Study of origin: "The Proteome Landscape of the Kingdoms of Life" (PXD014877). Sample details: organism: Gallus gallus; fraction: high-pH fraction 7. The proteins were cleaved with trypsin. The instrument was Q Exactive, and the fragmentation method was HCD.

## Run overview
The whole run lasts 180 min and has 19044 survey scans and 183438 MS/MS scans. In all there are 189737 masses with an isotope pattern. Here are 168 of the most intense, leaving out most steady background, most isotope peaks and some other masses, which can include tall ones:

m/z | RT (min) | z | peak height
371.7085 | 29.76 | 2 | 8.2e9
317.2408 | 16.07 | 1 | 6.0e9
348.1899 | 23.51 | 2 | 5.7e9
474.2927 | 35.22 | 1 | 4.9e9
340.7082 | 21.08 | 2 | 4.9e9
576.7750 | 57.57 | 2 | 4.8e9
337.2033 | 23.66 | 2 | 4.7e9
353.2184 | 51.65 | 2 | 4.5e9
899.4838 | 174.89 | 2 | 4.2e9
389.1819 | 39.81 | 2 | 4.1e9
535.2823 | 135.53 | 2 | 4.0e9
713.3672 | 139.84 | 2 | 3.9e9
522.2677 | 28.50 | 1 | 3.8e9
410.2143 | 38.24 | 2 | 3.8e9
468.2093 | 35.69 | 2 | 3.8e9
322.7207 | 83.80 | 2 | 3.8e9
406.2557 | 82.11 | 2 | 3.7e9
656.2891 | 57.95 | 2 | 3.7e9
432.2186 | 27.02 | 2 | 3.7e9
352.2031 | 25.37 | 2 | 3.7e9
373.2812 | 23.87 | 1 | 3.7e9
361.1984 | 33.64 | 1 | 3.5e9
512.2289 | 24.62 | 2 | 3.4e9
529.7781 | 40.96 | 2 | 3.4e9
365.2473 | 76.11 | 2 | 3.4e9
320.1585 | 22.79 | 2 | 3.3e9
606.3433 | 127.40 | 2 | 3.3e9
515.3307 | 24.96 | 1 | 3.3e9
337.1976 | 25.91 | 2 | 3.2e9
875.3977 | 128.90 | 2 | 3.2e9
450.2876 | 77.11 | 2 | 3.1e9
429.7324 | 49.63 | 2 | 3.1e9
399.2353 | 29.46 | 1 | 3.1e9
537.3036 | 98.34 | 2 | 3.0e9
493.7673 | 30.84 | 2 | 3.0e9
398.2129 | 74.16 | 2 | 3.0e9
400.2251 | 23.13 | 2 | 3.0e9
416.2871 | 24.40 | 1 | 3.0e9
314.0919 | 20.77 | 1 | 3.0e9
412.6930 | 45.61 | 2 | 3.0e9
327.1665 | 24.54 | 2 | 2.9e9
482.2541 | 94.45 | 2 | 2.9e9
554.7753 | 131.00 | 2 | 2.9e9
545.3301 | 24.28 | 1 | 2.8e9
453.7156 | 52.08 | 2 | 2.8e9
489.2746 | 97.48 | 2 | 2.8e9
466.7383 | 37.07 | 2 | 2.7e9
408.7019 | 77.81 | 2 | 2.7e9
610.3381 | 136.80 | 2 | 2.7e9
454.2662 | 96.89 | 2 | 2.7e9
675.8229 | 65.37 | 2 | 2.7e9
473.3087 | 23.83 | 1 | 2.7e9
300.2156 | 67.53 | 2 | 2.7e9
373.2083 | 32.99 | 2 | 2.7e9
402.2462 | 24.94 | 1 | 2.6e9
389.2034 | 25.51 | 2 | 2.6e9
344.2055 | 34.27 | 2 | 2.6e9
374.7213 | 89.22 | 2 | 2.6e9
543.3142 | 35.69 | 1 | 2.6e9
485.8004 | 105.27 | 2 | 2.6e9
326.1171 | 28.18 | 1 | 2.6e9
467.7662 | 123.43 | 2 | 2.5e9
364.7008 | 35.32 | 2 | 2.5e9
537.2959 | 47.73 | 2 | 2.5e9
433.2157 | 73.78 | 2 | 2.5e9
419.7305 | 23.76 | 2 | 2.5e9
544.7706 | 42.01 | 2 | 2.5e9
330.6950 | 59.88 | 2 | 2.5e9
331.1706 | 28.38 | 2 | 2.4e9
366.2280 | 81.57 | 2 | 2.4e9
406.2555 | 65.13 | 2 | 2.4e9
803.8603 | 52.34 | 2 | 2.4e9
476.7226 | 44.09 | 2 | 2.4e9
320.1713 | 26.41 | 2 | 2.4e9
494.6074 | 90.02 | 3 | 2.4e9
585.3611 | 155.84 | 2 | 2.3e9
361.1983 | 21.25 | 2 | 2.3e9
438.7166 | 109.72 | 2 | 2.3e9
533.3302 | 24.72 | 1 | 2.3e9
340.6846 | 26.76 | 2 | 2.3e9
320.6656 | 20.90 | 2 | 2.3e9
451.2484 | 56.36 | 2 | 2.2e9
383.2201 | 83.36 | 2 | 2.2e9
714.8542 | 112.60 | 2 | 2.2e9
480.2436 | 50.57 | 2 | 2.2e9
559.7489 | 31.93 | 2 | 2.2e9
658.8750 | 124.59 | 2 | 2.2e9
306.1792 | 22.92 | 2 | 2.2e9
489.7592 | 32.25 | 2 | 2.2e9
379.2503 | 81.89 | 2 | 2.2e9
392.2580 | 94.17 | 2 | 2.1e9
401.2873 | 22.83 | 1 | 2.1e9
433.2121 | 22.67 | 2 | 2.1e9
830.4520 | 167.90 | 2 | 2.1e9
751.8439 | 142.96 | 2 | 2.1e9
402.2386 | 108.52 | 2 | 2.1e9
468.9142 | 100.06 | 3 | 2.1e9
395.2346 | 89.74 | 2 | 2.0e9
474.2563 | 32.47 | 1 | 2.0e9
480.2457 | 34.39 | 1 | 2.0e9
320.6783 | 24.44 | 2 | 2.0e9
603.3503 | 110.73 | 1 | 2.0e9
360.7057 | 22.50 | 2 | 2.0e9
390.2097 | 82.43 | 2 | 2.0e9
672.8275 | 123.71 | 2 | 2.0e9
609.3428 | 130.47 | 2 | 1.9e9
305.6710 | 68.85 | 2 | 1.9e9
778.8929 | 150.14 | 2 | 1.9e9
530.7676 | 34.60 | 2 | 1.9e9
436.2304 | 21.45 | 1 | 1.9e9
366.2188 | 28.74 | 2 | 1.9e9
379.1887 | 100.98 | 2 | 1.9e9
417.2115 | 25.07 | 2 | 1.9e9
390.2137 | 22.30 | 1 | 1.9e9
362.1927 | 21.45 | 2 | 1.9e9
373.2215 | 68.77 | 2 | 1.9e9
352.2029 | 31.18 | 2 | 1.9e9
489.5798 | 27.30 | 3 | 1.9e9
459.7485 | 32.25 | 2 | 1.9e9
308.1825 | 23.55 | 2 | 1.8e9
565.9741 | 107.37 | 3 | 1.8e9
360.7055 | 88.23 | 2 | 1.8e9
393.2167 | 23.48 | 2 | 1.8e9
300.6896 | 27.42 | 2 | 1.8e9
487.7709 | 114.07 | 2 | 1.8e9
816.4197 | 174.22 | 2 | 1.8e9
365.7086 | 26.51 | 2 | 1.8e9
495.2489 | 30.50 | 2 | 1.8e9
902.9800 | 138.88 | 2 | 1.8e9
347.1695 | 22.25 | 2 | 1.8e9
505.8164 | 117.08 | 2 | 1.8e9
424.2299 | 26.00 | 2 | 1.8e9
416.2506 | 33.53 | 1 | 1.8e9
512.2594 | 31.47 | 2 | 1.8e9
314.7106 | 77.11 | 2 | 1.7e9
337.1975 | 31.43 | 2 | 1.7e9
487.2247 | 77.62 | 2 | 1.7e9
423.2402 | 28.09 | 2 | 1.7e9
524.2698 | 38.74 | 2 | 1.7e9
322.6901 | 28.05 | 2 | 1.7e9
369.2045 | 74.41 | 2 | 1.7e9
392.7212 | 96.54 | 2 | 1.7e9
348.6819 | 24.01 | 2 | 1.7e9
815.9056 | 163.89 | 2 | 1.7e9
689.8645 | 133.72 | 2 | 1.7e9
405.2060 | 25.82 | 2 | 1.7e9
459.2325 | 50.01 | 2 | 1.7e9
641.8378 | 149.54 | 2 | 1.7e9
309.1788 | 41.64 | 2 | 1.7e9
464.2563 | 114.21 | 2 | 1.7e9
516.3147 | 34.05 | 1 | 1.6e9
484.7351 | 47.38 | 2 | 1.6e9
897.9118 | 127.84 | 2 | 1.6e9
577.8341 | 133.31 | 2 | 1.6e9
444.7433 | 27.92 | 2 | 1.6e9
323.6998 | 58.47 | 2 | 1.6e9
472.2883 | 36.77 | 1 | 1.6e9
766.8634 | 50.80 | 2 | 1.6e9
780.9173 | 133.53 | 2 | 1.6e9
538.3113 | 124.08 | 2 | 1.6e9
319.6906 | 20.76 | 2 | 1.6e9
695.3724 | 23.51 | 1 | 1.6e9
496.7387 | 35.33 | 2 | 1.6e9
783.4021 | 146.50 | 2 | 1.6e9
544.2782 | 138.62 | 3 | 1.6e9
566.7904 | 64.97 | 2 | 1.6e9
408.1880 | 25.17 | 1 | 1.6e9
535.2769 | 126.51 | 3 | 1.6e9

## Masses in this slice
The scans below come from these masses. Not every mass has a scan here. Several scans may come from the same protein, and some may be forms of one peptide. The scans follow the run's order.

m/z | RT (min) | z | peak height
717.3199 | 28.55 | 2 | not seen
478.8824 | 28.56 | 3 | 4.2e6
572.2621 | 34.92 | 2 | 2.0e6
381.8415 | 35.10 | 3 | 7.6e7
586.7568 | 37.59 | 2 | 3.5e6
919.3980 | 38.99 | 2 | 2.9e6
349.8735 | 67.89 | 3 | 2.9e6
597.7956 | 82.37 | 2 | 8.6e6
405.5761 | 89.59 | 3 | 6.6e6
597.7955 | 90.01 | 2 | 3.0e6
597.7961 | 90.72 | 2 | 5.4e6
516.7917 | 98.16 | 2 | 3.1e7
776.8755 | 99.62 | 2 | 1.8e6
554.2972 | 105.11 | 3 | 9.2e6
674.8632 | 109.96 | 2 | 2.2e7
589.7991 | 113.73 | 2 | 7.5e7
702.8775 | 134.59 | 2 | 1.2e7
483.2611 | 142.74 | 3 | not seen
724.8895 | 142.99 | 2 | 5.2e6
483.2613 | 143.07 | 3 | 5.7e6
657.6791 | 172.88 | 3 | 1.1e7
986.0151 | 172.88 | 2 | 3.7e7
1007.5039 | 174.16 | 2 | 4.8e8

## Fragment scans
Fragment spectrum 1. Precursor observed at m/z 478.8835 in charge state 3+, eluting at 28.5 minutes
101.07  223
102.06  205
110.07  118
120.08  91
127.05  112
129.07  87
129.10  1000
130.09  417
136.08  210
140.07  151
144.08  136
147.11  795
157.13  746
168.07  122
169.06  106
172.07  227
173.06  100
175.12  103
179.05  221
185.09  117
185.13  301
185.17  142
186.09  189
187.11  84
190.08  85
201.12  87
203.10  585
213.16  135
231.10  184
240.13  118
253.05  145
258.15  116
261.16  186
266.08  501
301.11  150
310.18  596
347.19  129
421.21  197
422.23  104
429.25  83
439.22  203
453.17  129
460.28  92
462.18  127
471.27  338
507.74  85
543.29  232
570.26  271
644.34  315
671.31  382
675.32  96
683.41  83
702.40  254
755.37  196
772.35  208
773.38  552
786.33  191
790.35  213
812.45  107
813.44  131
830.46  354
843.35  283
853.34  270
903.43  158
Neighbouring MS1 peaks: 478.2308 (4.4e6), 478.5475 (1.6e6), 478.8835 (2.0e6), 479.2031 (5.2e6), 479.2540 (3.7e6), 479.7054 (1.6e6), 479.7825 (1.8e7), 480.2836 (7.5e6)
Peak identities: 101.07 imm. Q | 102.06 imm. E | 110.07 imm. H | 129.10 y1-H2O | 130.09 y1-NH3 | 136.08 imm. Y | 147.11 y1 | 203.10 a2 | 231.10 b2 | 301.11 int(DGQ) | 310.18 y2 | 507.74 y8-NH3++ | 675.32 y5 | 790.35 y6 | 903.43 y7
First choice: TEDGQLDNNHYK at M+1 (99%)

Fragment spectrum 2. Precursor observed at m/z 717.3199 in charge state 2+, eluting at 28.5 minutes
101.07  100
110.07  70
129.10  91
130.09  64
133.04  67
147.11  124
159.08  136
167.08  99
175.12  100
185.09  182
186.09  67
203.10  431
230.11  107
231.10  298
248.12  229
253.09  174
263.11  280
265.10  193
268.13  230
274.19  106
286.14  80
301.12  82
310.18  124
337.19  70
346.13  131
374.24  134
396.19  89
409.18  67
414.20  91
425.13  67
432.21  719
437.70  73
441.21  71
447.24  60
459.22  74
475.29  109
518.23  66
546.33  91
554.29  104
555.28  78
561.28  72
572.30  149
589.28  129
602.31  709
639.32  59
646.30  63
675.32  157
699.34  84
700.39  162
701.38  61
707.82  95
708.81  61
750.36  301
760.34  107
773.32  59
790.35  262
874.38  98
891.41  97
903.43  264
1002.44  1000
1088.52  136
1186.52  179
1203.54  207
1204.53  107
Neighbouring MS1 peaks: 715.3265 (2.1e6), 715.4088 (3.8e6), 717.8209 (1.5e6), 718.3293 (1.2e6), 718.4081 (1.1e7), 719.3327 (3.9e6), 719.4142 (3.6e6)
Peak identities: 101.07 imm. Q | 110.07 imm. H | 129.10 y1-H2O | 130.09 y1-NH3 | 147.11 y1 | 203.10 a2 | 231.10 b2 | 301.12 int(DGQ) | 310.18 y2 | 346.13 b3 | 414.20 int(DGQL) | 447.24 y3 | 561.28 y4 | 675.32 y5 | 708.81 precursor-NH3++ | 773.32 y6-NH3 | 790.35 y6 | 903.43 y7 | 1088.52 y9 | 1186.52 y10-NH3 | 1203.54 y10
First choice: TEDGQLDNNHYK (99%)

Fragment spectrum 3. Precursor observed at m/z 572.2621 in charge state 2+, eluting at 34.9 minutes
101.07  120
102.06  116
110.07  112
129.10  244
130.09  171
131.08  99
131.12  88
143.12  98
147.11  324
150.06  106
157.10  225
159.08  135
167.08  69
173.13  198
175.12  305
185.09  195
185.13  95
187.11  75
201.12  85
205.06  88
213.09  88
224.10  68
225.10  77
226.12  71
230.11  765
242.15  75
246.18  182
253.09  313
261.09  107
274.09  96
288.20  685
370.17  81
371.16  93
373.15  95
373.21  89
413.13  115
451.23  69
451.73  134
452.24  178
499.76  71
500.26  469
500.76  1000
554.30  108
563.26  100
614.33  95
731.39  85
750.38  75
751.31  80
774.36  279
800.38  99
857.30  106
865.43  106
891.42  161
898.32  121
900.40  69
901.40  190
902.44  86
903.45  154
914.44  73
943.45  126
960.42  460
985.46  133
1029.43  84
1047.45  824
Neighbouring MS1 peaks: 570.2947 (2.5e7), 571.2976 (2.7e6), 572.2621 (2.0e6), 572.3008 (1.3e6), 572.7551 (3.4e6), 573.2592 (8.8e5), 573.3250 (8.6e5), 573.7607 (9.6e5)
Peak identities: 101.07 imm. Q | 102.06 imm. E | 110.07 imm. H | 129.10 y1-H2O | 130.09 y1-NH3 | 147.11 y1 | 225.10 a2 | 246.18 y2 | 253.09 b2 | 413.13 b3 | 563.26 precursor-H2O++ | 731.39 y6 | 891.42 y7
First choice: DHC(+57.02)LEQDVK (90%)

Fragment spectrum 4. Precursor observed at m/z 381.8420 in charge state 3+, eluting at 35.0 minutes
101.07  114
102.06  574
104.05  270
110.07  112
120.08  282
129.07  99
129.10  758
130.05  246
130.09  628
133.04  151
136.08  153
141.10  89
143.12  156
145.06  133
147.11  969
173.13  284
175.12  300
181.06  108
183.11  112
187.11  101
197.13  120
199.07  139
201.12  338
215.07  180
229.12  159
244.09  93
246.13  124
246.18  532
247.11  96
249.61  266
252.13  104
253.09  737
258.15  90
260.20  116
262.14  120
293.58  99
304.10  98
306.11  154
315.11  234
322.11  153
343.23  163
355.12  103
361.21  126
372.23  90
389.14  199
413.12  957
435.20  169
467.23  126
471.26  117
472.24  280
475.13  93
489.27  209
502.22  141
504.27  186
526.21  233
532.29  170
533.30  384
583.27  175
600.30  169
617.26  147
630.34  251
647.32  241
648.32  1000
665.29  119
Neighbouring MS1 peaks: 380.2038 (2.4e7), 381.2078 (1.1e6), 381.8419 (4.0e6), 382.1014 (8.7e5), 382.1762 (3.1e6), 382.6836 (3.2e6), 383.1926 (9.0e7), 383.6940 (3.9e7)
Same neutral mass as scan 3, at another charge and at about the same time. Shared peaks include scan 3's b2, b3, y1 and y2.
Peak identities: 101.07 imm. Q | 102.06 imm. E | 110.07 imm. H | 129.10 y1-H2O | 130.09 y1-NH3 | 133.04 imm. C(cam) | 147.11 y1 | 246.18 y2 | 253.09 b2 | 361.21 y3 | 413.12 b3 | 471.26 y4-H2O | 472.24 y4-NH3 | 489.27 y4 | 526.21 b4 | 600.30 y5-H2O
First choice: DHC(+57.02)LEQDVK (99%)

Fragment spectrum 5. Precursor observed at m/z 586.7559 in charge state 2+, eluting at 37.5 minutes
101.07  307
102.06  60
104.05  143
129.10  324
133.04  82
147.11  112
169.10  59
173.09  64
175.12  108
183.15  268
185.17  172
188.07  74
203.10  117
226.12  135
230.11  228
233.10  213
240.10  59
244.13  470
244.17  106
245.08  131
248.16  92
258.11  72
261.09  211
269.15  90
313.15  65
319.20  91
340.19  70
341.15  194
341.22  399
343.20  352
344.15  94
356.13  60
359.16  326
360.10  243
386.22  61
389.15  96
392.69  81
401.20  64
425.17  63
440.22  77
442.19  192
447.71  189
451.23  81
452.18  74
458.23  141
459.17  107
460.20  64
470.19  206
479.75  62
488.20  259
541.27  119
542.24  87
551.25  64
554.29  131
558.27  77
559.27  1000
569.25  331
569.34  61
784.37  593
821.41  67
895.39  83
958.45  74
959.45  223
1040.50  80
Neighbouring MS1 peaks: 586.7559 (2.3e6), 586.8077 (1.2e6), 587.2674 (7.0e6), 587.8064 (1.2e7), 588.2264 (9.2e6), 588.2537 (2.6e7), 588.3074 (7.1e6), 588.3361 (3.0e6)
Peak identities: 101.07 imm. Q | 102.06 imm. E | 104.05 imm. M | 129.10 y1-H2O | 133.04 imm. C(cam) | 147.11 y1 | 233.10 a2 | 244.17 y2 | 261.09 b2 | 341.22 y3 | 389.15 b3 | 392.69 y7++ | 447.71 y8-H2O++ | 558.27 y5 | 784.37 y7 | 895.39 y8-NH3
First choice: MEQPEGC(+57.02)PPK (99%)

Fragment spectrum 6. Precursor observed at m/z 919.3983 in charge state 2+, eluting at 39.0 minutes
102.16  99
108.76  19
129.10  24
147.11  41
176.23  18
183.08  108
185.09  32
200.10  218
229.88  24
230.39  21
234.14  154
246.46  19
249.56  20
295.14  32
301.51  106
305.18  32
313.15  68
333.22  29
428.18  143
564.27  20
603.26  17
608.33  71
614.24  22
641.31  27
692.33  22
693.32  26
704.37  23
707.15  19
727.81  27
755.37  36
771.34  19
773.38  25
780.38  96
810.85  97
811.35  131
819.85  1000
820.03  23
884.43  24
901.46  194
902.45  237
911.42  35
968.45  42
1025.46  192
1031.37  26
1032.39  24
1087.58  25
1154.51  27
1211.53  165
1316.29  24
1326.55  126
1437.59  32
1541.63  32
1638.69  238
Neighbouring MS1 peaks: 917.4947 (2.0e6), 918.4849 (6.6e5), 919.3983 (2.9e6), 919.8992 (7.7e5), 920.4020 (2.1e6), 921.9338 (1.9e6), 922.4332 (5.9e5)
Peak identities: 129.10 y1-H2O | 147.11 y1 | 183.08 b2-NH3 | 185.09 int(PS) | 200.10 b2 | 234.14 y2 | 295.14 int(QPS-H2O) | 313.15 int(QPS) | 333.22 y3 | 428.18 int(PSQD) | 608.33 y6 | 614.24 int(PSQDGE) | 727.81 y15++ | 771.34 y16++ | 780.38 y8 | 810.85 y17-H2O++ | 811.35 y17-NH3++ | 819.85 y17++ | 911.42 y9 | 968.45 y10 | 1025.46 y11 | 1154.51 y12 | 1211.53 y13 | 1326.55 y14 | 1437.59 y15-NH3 | 1541.63 y16 | 1638.69 y17
First choice: AQPSQDGEGGMGDSSTVSK (99%)

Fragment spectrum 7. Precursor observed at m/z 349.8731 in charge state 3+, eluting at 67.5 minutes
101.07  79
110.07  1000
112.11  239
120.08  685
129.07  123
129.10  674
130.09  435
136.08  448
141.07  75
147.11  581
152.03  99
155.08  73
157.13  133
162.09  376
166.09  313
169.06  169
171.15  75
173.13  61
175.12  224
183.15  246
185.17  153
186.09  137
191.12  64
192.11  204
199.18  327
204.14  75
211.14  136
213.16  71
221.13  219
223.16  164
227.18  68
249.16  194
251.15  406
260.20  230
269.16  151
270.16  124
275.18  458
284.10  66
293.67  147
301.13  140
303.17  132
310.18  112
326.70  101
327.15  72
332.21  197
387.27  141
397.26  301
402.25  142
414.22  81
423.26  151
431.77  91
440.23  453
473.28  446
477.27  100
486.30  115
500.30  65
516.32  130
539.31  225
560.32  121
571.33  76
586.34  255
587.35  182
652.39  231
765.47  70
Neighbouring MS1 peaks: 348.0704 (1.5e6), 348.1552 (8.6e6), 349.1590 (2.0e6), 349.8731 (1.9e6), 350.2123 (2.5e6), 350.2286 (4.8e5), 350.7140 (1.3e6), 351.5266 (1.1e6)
Peak identities: 101.07 imm. Q | 110.07 imm. H | 169.06 b2-NH3 | 175.12 y1 | 186.09 b2 | 270.16 y4++ | 326.70 y5++ | 402.25 y3 | 431.77 y7++ | 539.31 y4 | 652.39 y5 | 765.47 y6
First choice: GQPLLHINR (99%)

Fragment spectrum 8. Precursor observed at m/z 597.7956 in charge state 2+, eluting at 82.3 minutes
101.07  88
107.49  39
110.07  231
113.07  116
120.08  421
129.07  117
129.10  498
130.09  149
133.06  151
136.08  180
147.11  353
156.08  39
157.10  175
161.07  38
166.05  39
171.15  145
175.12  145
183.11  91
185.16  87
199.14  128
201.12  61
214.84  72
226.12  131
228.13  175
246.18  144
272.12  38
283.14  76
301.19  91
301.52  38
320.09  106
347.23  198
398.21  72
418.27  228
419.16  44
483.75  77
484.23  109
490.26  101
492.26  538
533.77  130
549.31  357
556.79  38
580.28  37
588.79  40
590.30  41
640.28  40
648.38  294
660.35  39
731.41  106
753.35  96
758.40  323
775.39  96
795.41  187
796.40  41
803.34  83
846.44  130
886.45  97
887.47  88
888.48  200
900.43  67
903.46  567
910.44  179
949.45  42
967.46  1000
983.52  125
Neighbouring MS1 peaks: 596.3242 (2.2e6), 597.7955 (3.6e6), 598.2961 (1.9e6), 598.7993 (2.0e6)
Peak identities: 101.07 a2 | 129.07 b2 | 129.10 y1-H2O | 130.09 y1-NH3 | 147.11 y1 | 228.13 b3 | 246.18 y2 | 272.12 int(VGD) | 320.09 int(GDM(+15.99)) | 347.23 y3 | 398.21 y7++ | 418.27 y4 | 419.16 int(VGDM(+15.99)) | 484.23 y9++ | 533.77 y10++ | 549.31 y5 | 588.79 precursor-H2O++ | 648.38 y6 | 731.41 y7-CH4SO | 795.41 y7 | 846.44 y8-CH4SO | 903.46 y9-CH4SO | 910.44 y8 | 949.45 y9-H2O | 967.46 y9
First choice: AGVGDM(+15.99)VMATVK (99%)

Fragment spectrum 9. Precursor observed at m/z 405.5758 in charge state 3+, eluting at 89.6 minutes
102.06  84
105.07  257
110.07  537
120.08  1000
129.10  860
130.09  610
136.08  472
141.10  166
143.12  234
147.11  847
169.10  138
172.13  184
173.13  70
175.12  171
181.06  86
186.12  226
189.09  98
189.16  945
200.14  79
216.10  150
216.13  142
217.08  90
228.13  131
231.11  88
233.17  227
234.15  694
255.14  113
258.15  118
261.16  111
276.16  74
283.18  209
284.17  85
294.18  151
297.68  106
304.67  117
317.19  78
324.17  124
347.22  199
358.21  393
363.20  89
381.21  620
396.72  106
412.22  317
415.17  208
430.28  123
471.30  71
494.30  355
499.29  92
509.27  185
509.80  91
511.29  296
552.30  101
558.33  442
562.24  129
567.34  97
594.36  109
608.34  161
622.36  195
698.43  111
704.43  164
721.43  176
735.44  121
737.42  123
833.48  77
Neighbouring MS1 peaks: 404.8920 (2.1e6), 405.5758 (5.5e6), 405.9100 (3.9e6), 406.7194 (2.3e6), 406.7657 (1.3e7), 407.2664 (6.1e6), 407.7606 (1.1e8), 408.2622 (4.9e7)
Peak identities: 102.06 imm. E | 120.08 imm. F | 129.10 y1-H2O | 130.09 y1-NH3 | 147.11 y1 | 216.13 y2-H2O | 234.15 y2 | 304.67 b5++ | 381.21 y3 | 412.22 int(PK(+57.02)E) | 471.30 int(PLIF) | 494.30 y4 | 509.27 int(PK(+57.02)EP) | 509.80 y8++ | 511.29 b4 | 558.33 y9++ | 608.34 b5 | 622.36 int(PK(+57.02)EPL) | 704.43 y6 | 721.43 b6 | 735.44 int(PK(+57.02)EPLI) | 833.48 y7
First choice: VPK(+57.02)EPLIFSK (70%)

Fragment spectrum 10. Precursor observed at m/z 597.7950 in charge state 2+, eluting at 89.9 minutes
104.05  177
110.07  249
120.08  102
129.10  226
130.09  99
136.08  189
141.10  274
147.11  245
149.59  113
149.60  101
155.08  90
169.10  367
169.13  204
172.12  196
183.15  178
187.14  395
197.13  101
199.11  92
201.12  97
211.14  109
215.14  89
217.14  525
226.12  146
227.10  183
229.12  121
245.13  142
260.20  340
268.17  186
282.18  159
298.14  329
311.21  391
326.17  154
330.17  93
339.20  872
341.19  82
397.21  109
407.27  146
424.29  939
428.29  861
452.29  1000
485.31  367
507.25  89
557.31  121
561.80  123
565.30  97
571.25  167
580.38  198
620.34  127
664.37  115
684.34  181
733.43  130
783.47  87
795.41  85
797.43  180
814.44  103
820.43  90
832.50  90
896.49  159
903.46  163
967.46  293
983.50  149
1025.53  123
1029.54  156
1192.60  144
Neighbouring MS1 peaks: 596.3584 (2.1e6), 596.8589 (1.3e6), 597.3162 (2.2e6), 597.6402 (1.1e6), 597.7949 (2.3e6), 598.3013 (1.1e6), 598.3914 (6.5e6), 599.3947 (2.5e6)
The same precursor as scan 8, but 8 min later. A modification may sit on another residue here, which would move the fragments between the two sites. Recurring here: that scan's y1, y7 and y9.
Peak identities: 104.05 imm. M | 129.10 y1-H2O | 130.09 y1-NH3 | 147.11 y1 | 565.30 y5 | 664.37 y6 | 795.41 y7 | 903.46 y9-CH4SO | 967.46 y9
First choice: AGVGDMVM(+15.99)ATVK (85%)

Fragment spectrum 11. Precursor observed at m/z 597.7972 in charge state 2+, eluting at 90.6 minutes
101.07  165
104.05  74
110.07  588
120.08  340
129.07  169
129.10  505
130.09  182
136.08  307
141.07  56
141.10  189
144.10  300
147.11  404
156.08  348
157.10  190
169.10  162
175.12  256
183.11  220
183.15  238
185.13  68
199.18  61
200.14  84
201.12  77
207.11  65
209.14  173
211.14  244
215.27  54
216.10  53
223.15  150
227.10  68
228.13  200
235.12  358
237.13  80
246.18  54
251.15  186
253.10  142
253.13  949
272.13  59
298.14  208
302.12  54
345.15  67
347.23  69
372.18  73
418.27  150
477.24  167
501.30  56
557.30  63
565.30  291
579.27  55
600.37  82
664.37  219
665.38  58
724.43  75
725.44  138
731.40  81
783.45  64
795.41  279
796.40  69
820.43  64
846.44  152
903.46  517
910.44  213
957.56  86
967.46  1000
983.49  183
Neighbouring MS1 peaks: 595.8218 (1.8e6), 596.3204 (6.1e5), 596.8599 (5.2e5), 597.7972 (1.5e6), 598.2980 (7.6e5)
Same precursor as scan 8, but 8 min later. A modification may sit on another residue here, which would move the fragments between the two sites. Shared peaks include that scan's b3, y1, y2, y3, y4, y7, y8 and y9.
Peak identities: 101.07 a2 | 104.05 imm. M | 129.07 b2 | 129.10 y1-H2O | 130.09 y1-NH3 | 147.11 y1 | 200.14 a3 | 228.13 b3 | 246.18 y2 | 272.13 int(VGD) | 347.23 y3 | 418.27 y4 | 501.30 y5-CH4SO | 565.30 y5 | 600.37 y6-CH4SO | 664.37 y6 | 795.41 y7 | 846.44 y8-CH4SO | 903.46 y9-CH4SO | 910.44 y8 | 967.46 y9
First choice: AGVGDMVM(+15.99)ATVK (99%)

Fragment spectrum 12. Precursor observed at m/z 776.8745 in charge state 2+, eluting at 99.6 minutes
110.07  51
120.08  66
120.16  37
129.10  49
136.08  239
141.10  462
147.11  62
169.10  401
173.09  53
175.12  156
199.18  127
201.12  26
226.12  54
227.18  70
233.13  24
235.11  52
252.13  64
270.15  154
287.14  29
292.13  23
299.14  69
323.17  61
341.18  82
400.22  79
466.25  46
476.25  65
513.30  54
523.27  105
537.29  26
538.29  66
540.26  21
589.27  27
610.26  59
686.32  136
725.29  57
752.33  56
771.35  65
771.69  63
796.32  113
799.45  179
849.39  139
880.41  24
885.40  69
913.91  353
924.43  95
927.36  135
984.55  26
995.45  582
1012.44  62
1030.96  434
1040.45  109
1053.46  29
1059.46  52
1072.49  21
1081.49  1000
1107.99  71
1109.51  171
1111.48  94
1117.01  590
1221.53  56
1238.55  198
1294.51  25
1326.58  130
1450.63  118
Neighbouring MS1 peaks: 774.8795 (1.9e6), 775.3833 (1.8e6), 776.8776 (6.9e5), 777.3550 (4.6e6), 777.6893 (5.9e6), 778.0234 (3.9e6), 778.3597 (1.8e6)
Peak identities: 175.12 y1 | 199.18 a2 | 227.18 b2 | 513.30 b6 | 610.26 y5 | 725.29 y6 | 796.32 y7 | 927.36 y8 | 1040.45 y9 | 1111.48 y10 | 1221.53 y12-H2O | 1326.58 y13
First choice: IISGAALMADSSC(+57.02)TR (90%)

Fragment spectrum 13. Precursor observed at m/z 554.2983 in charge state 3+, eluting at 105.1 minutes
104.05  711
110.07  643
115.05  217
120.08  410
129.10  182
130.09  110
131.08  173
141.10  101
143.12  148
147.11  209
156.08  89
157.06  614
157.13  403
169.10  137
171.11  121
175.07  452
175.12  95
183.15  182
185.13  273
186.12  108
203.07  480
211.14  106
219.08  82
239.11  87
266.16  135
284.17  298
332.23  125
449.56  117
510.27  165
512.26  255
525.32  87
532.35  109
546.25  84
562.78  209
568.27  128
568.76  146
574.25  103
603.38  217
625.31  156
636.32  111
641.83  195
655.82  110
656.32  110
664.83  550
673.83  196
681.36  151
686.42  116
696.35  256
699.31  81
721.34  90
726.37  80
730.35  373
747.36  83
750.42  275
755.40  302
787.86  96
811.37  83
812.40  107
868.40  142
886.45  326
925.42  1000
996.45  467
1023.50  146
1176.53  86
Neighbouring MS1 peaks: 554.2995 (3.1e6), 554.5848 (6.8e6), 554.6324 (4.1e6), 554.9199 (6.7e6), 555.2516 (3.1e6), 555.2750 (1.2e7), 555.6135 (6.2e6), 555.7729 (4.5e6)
Peak identities: 104.05 imm. M | 129.10 y1-H2O | 130.09 y1-NH3 | 147.11 y1 | 183.15 a2 | 211.14 b2 | 332.23 y2 | 532.35 y4 | 568.27 y10-NH3++ | 603.38 y5 | 681.36 b8 | 686.42 y6-CH4SO | 750.42 y6 | 812.40 b9
First choice: LPAAGVGDMVM(+15.99)ATVK(+57.02)K (75%)

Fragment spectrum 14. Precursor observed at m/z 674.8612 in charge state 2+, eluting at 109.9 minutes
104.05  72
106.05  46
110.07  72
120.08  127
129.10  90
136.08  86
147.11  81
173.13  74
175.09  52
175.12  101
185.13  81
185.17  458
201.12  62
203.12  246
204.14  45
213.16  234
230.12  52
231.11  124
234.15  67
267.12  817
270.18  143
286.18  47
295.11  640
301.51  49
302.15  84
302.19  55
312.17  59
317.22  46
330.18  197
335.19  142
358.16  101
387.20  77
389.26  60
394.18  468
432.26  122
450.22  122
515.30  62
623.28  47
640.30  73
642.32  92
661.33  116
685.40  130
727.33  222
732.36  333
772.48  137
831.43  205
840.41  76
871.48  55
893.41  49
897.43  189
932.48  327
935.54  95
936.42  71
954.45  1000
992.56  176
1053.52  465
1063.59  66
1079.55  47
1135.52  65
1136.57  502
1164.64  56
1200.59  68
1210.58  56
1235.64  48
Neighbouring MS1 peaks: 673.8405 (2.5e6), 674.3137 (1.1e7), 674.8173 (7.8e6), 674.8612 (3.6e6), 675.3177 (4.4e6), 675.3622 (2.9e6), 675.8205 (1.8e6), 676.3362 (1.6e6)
Peak identities: 120.08 imm. F | 175.12 y1 | 185.17 a2 | 213.16 b2 | 270.18 b3 | 432.26 y4 | 661.33 y6 | 732.36 y7 | 831.43 y8 | 932.48 y9 | 1079.55 y10 | 1136.57 y11 | 1235.64 y12
First choice: IVGFTVANDVSAR (99%)

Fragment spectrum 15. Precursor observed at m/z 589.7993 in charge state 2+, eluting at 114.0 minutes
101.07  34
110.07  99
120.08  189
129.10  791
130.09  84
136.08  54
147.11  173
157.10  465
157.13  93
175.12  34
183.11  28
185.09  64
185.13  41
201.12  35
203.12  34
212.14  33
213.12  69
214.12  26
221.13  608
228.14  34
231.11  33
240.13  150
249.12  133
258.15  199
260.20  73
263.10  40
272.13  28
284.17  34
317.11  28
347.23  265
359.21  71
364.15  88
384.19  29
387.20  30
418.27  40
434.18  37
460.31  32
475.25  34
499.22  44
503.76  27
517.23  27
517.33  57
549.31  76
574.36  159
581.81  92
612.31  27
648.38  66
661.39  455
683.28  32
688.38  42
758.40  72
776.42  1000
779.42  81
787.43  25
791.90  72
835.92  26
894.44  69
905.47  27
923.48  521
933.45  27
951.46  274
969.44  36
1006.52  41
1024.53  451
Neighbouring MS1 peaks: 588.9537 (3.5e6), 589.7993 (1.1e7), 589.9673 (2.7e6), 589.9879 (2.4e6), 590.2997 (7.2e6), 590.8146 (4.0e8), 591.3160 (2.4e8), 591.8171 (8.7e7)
Against scan 10, this peptide measures about 15.99 Da lighter. Shared peaks include scan 10's y1. Shifted by that mass: scan 10's y5 to 549.31, y6 to 648.38, y7 to 779.42, y9 to 951.46.
Peak identities: 101.07 a2 | 129.10 y1-H2O | 130.09 y1-NH3 | 147.11 y1 | 228.14 b3 | 347.23 y3 | 418.27 y4 | 549.31 y5 | 648.38 y6 | 779.42 y7 | 894.44 y8 | 933.45 y9-H2O | 951.46 y9
First choice: AGVGDMVMATVK (90%)

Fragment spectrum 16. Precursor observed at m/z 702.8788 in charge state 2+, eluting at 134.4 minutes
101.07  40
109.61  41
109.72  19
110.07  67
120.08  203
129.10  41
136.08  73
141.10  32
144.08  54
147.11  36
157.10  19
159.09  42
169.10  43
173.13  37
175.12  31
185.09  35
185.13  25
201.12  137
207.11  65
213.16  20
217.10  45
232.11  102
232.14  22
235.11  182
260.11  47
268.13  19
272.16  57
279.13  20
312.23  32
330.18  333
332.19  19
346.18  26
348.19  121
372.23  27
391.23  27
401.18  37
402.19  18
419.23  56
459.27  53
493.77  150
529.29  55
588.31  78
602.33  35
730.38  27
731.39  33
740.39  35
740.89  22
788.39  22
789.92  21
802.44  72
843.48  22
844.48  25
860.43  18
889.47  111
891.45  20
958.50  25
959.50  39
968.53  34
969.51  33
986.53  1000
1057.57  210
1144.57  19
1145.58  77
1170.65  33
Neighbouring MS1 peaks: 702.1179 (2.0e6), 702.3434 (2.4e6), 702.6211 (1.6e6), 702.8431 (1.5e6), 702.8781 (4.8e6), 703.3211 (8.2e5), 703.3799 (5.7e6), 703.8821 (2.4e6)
Peak identities: 120.08 imm. F | 141.10 int(AP-CO) | 157.10 int(PS-CO) | 169.10 int(AP) | 173.13 int(SI-CO) | 175.12 y1 | 185.09 int(PS) | 185.13 int(IA) | 201.12 int(SI) | 207.11 a2 | 217.10 b2-H2O | 232.14 y2 | 235.11 b2 | 272.16 int(SIA) | 330.18 b3-H2O | 346.18 y3 | 348.19 b3 | 391.23 a4 | 419.23 b4 | 459.27 y4 | 493.77 y9++ | 529.29 y10++ | 588.31 y5 | 802.44 y7 | 889.47 y8 | 986.53 y9 | 1057.57 y10 | 1170.65 y11
First choice: FSIAPSTLELNGR (99%)

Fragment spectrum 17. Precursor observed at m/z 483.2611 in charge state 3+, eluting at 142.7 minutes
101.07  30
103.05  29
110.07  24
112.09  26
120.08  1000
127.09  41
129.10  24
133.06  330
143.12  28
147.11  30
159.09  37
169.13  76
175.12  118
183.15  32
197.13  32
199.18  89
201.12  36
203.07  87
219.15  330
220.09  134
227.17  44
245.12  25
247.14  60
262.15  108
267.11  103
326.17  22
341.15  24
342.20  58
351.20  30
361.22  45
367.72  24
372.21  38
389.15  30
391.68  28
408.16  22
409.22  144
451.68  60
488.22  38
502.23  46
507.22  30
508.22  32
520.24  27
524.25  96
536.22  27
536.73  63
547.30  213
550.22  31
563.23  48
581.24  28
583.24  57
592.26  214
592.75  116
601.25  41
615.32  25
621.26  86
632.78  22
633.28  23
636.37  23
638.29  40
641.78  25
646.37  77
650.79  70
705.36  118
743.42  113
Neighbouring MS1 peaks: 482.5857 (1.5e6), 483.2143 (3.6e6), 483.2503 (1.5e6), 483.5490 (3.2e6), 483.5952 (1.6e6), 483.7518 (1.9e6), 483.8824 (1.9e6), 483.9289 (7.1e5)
Peak identities: 110.07 imm. H | 112.09 imm. R-NH3 | 159.09 imm. W | 175.12 y1 | 245.12 y2-NH3 | 262.15 y2 | 267.11 b2 | 361.22 y3 | 372.21 y6++ | 547.30 y4 | 646.37 y5 | 705.36 b6 | 743.42 y6
First choice: HEPLDLPVWVSR (99%)
Probably mixed in: DPQFPAGPTALGFK/3 at m/z 482.59, with 147.11 y1 | 341.15 b3 | 351.20 y3 | 488.22 b4 | 636.37 y6

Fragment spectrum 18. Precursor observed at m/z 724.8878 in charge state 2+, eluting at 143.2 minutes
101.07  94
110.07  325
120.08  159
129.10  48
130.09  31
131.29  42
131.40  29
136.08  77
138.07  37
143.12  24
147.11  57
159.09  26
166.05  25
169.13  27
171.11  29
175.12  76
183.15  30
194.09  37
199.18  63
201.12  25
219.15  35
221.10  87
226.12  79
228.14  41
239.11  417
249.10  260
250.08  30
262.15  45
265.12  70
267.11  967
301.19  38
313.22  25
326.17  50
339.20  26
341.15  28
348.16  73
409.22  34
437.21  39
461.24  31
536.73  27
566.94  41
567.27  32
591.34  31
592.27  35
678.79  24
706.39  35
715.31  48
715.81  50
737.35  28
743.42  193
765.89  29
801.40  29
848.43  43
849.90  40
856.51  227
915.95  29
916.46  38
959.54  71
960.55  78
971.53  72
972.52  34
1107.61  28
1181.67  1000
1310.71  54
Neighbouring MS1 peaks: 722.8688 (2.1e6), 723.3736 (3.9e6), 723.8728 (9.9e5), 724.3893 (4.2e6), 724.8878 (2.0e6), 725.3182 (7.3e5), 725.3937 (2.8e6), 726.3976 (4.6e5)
Peak identities: 110.07 imm. H | 159.09 imm. W | 175.12 y1 | 239.11 a2 | 249.10 b2-H2O | 267.11 b2 | 326.17 int(PLD) | 591.34 y10++ | 743.42 y6 | 856.51 y7 | 971.53 y8 | 1181.67 y10 | 1310.71 y11
First choice: HEPLDLPVWVSR at M+1 (99%)

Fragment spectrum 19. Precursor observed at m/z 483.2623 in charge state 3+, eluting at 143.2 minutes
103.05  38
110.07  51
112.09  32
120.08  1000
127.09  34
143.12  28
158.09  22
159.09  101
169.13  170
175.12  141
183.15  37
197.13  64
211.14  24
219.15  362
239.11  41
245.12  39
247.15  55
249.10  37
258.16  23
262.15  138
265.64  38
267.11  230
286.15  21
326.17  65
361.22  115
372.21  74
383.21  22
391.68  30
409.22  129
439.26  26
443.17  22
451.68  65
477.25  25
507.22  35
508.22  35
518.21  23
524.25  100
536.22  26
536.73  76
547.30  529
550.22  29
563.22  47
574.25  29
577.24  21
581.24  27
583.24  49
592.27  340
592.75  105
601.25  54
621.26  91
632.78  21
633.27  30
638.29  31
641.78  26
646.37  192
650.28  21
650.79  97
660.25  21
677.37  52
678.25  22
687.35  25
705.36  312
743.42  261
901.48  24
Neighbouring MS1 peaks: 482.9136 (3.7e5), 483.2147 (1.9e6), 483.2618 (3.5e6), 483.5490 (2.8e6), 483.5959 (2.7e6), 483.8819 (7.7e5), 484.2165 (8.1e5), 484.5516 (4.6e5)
Same precursor as scan 17. Recurring here: scan 17's b6, y1, y2, y3, y4, y5, y6 and y6++.
Peak identities: 110.07 imm. H | 112.09 imm. R-NH3 | 158.09 y1-NH3 | 159.09 imm. W | 169.13 int(PV-CO) | 175.12 y1 | 183.15 int(PL-CO) | 197.13 int(PV) | 211.14 int(PL) | 239.11 a2 | 245.12 y2-NH3 | 249.10 b2-H2O | 262.15 y2 | 265.64 y4-NH3++ | 267.11 b2 | 326.17 int(PLD) | 361.22 y3 | 372.21 y6++ | 383.21 int(PVW) | 439.26 int(PLDL) | 477.25 b4 | 547.30 y4 | 646.37 y5 | 677.37 a6 | 687.35 b6-H2O | 705.36 b6 | 743.42 y6 | 901.48 b8
First choice: HEPLDLPVWVSR (99%)

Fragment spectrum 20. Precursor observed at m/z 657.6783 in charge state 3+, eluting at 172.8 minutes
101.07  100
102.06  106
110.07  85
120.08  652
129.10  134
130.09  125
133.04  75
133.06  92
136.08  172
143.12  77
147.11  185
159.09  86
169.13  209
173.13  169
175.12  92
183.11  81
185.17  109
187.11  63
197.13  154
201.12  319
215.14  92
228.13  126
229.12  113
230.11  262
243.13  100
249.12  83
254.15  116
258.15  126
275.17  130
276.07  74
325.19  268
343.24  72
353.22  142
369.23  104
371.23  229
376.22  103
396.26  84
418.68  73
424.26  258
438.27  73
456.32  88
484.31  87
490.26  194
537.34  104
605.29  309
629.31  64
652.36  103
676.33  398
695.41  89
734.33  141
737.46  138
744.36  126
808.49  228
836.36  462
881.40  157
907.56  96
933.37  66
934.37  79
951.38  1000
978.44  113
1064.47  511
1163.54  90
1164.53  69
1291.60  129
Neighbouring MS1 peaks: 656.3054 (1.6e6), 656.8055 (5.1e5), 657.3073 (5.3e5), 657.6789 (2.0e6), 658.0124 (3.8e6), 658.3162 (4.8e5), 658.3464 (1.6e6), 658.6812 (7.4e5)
Peak identities: 129.10 y1-H2O | 130.09 y1-NH3 | 133.04 imm. C(cam) | 147.11 y1 | 169.13 int(PV-CO) | 173.13 a2 | 183.11 b2-H2O | 197.13 int(PV) | 201.12 b2 | 228.13 int(VGA) | 229.12 int(IN(+0.98)) | 230.11 int(TGA) | 254.15 int(PVG) | 258.15 y3-NH3 | 275.17 y3 | 276.07 int(N(+0.98)C(+57.02)) | 325.19 int(PVGA) | 343.24 a4 | 353.22 b4-H2O | 371.23 b4 | 376.22 y4 | 418.68 y8++ | 424.26 int(PVGAV) | 456.32 a5 | 484.31 b5 | 490.26 y5 | 537.34 int(PVGAVI) | 605.29 y6 | 676.33 y7 | 737.46 b8 | 744.36 y15++ | 808.49 b9 | 836.36 y8 | 907.56 b10 | 933.37 y9-H2O | 934.37 y9-NH3 | 951.38 y9 | 1064.47 y10 | 1163.54 y11 | 1291.60 y13
First choice: ISLGLPVGAVIN(+0.98)C(+57.02)ADNTGAK (99%)

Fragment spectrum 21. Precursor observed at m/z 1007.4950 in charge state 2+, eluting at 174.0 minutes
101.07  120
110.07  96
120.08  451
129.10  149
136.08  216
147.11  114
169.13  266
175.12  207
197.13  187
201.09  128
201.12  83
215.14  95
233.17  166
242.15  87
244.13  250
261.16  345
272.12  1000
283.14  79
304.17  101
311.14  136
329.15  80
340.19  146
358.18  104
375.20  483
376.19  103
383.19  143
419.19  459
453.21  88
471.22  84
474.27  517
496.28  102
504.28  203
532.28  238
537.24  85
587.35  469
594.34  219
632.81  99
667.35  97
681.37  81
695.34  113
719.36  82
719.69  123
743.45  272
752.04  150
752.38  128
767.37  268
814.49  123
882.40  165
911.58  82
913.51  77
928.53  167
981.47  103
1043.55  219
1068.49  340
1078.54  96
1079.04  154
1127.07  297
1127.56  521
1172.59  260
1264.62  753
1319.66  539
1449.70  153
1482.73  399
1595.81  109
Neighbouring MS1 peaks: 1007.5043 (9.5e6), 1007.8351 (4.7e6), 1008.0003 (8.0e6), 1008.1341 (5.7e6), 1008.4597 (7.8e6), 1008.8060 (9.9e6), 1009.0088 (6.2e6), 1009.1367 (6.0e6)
Peak identities: 120.08 imm. F | 129.10 y1-H2O | 136.08 imm. Y | 147.11 y1 | 244.13 a3 | 261.16 y2 | 272.12 b3 | 304.17 int(GVF) | 358.18 y3-NH3 | 375.20 y3 | 419.19 b4 | 474.27 y4 | 504.28 a5 | 532.28 b5 | 587.35 y5 | 667.35 a6 | 695.34 b6 | 743.45 y7 | 928.53 y9 | 1043.55 y10 | 1172.59 y11 | 1319.66 y12 | 1482.73 y13 | 1595.81 y14
First choice: DGVFLYFEDNAGVIVNNK (95%)

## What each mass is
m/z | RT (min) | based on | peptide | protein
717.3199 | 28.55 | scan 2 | TEDGQLDNNHYK | ERCC6
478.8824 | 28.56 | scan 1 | TEDGQLDNNHYK at M+1 | ERCC6
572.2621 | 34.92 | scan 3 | DHC(+57.02)LEQDVK | FAHD2A
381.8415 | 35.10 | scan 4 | DHC(+57.02)LEQDVK | FAHD2A
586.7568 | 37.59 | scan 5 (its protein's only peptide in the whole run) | MEQPEGC(+57.02)PPK | ABL2 (rests on one peptide)
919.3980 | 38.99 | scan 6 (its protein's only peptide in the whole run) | AQPSQDGEGGMGDSSTVSK | ZMYM3 (rests on one peptide)
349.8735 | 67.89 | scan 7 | GQPLLHINR | ERCC6
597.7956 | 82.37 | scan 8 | AGVGDM(+15.99)VMATVK | RPL23
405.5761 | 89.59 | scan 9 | VPK(+57.02)EPLIFSK (uncertain) | FAHD2A (or a close relative), if the peptide is right
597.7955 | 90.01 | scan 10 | AGVGDMVM(+15.99)ATVK | RPL23
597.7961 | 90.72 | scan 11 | AGVGDMVM(+15.99)ATVK | RPL23
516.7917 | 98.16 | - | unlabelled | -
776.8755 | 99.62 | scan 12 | IISGAALMADSSC(+57.02)TR | CTNNA1 (or a close relative)
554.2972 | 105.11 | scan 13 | LPAAGVGDMVM(+15.99)ATVK(+57.02)K (uncertain) | RPL23, if the peptide is right
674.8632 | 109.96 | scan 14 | IVGFTVANDVSAR | FAHD2A
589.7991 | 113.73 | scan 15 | AGVGDMVMATVK | RPL23
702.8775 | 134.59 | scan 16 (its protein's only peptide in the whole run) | FSIAPSTLELNGR | Serine/threonine-protein kinase PLK (Q5ZJ36) (rests on one peptide)
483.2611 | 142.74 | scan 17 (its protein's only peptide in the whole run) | HEPLDLPVWVSR | NAGLU (rests on one peptide)
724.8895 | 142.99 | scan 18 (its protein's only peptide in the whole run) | HEPLDLPVWVSR at M+1 | NAGLU (rests on one peptide)
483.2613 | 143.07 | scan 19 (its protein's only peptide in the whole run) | HEPLDLPVWVSR | NAGLU (rests on one peptide)
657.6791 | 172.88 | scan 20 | ISLGLPVGAVIN(+0.98)C(+57.02)ADNTGAK | RPL23
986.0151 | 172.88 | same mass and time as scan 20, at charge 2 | ISLGLPVGAVIN(+0.98)C(+57.02)ADNTGAK | RPL23
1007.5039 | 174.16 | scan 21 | DGVFLYFEDNAGVIVNNK | RPL23

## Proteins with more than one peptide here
- Scans 1, 2 and 7: 2 peptides of DNA excision repair protein ERCC-6 (ERCC6, A0A8V0ZFC4). These scans cover residues 72-80 and 1175-1186 of its 1496 residues.
- Scans 3, 4 and 14: 2 peptides of Fumarylacetoacetate hydrolase domain containing 2A (FAHD2A, A0A8V0ZJJ0). These scans cover residues 200-208 and 265-277 of its 397 residues. Scan 9 may belong here too.
- Scans 8, 10, 11, 15, 20 and 21: 3 peptides of Large ribosomal subunit protein uL14 (RPL23, P62829, Homo sapiens). These scans cover residues 16-35, 55-66 and 92-109 of its 140 residues. Scan 13 may belong here too.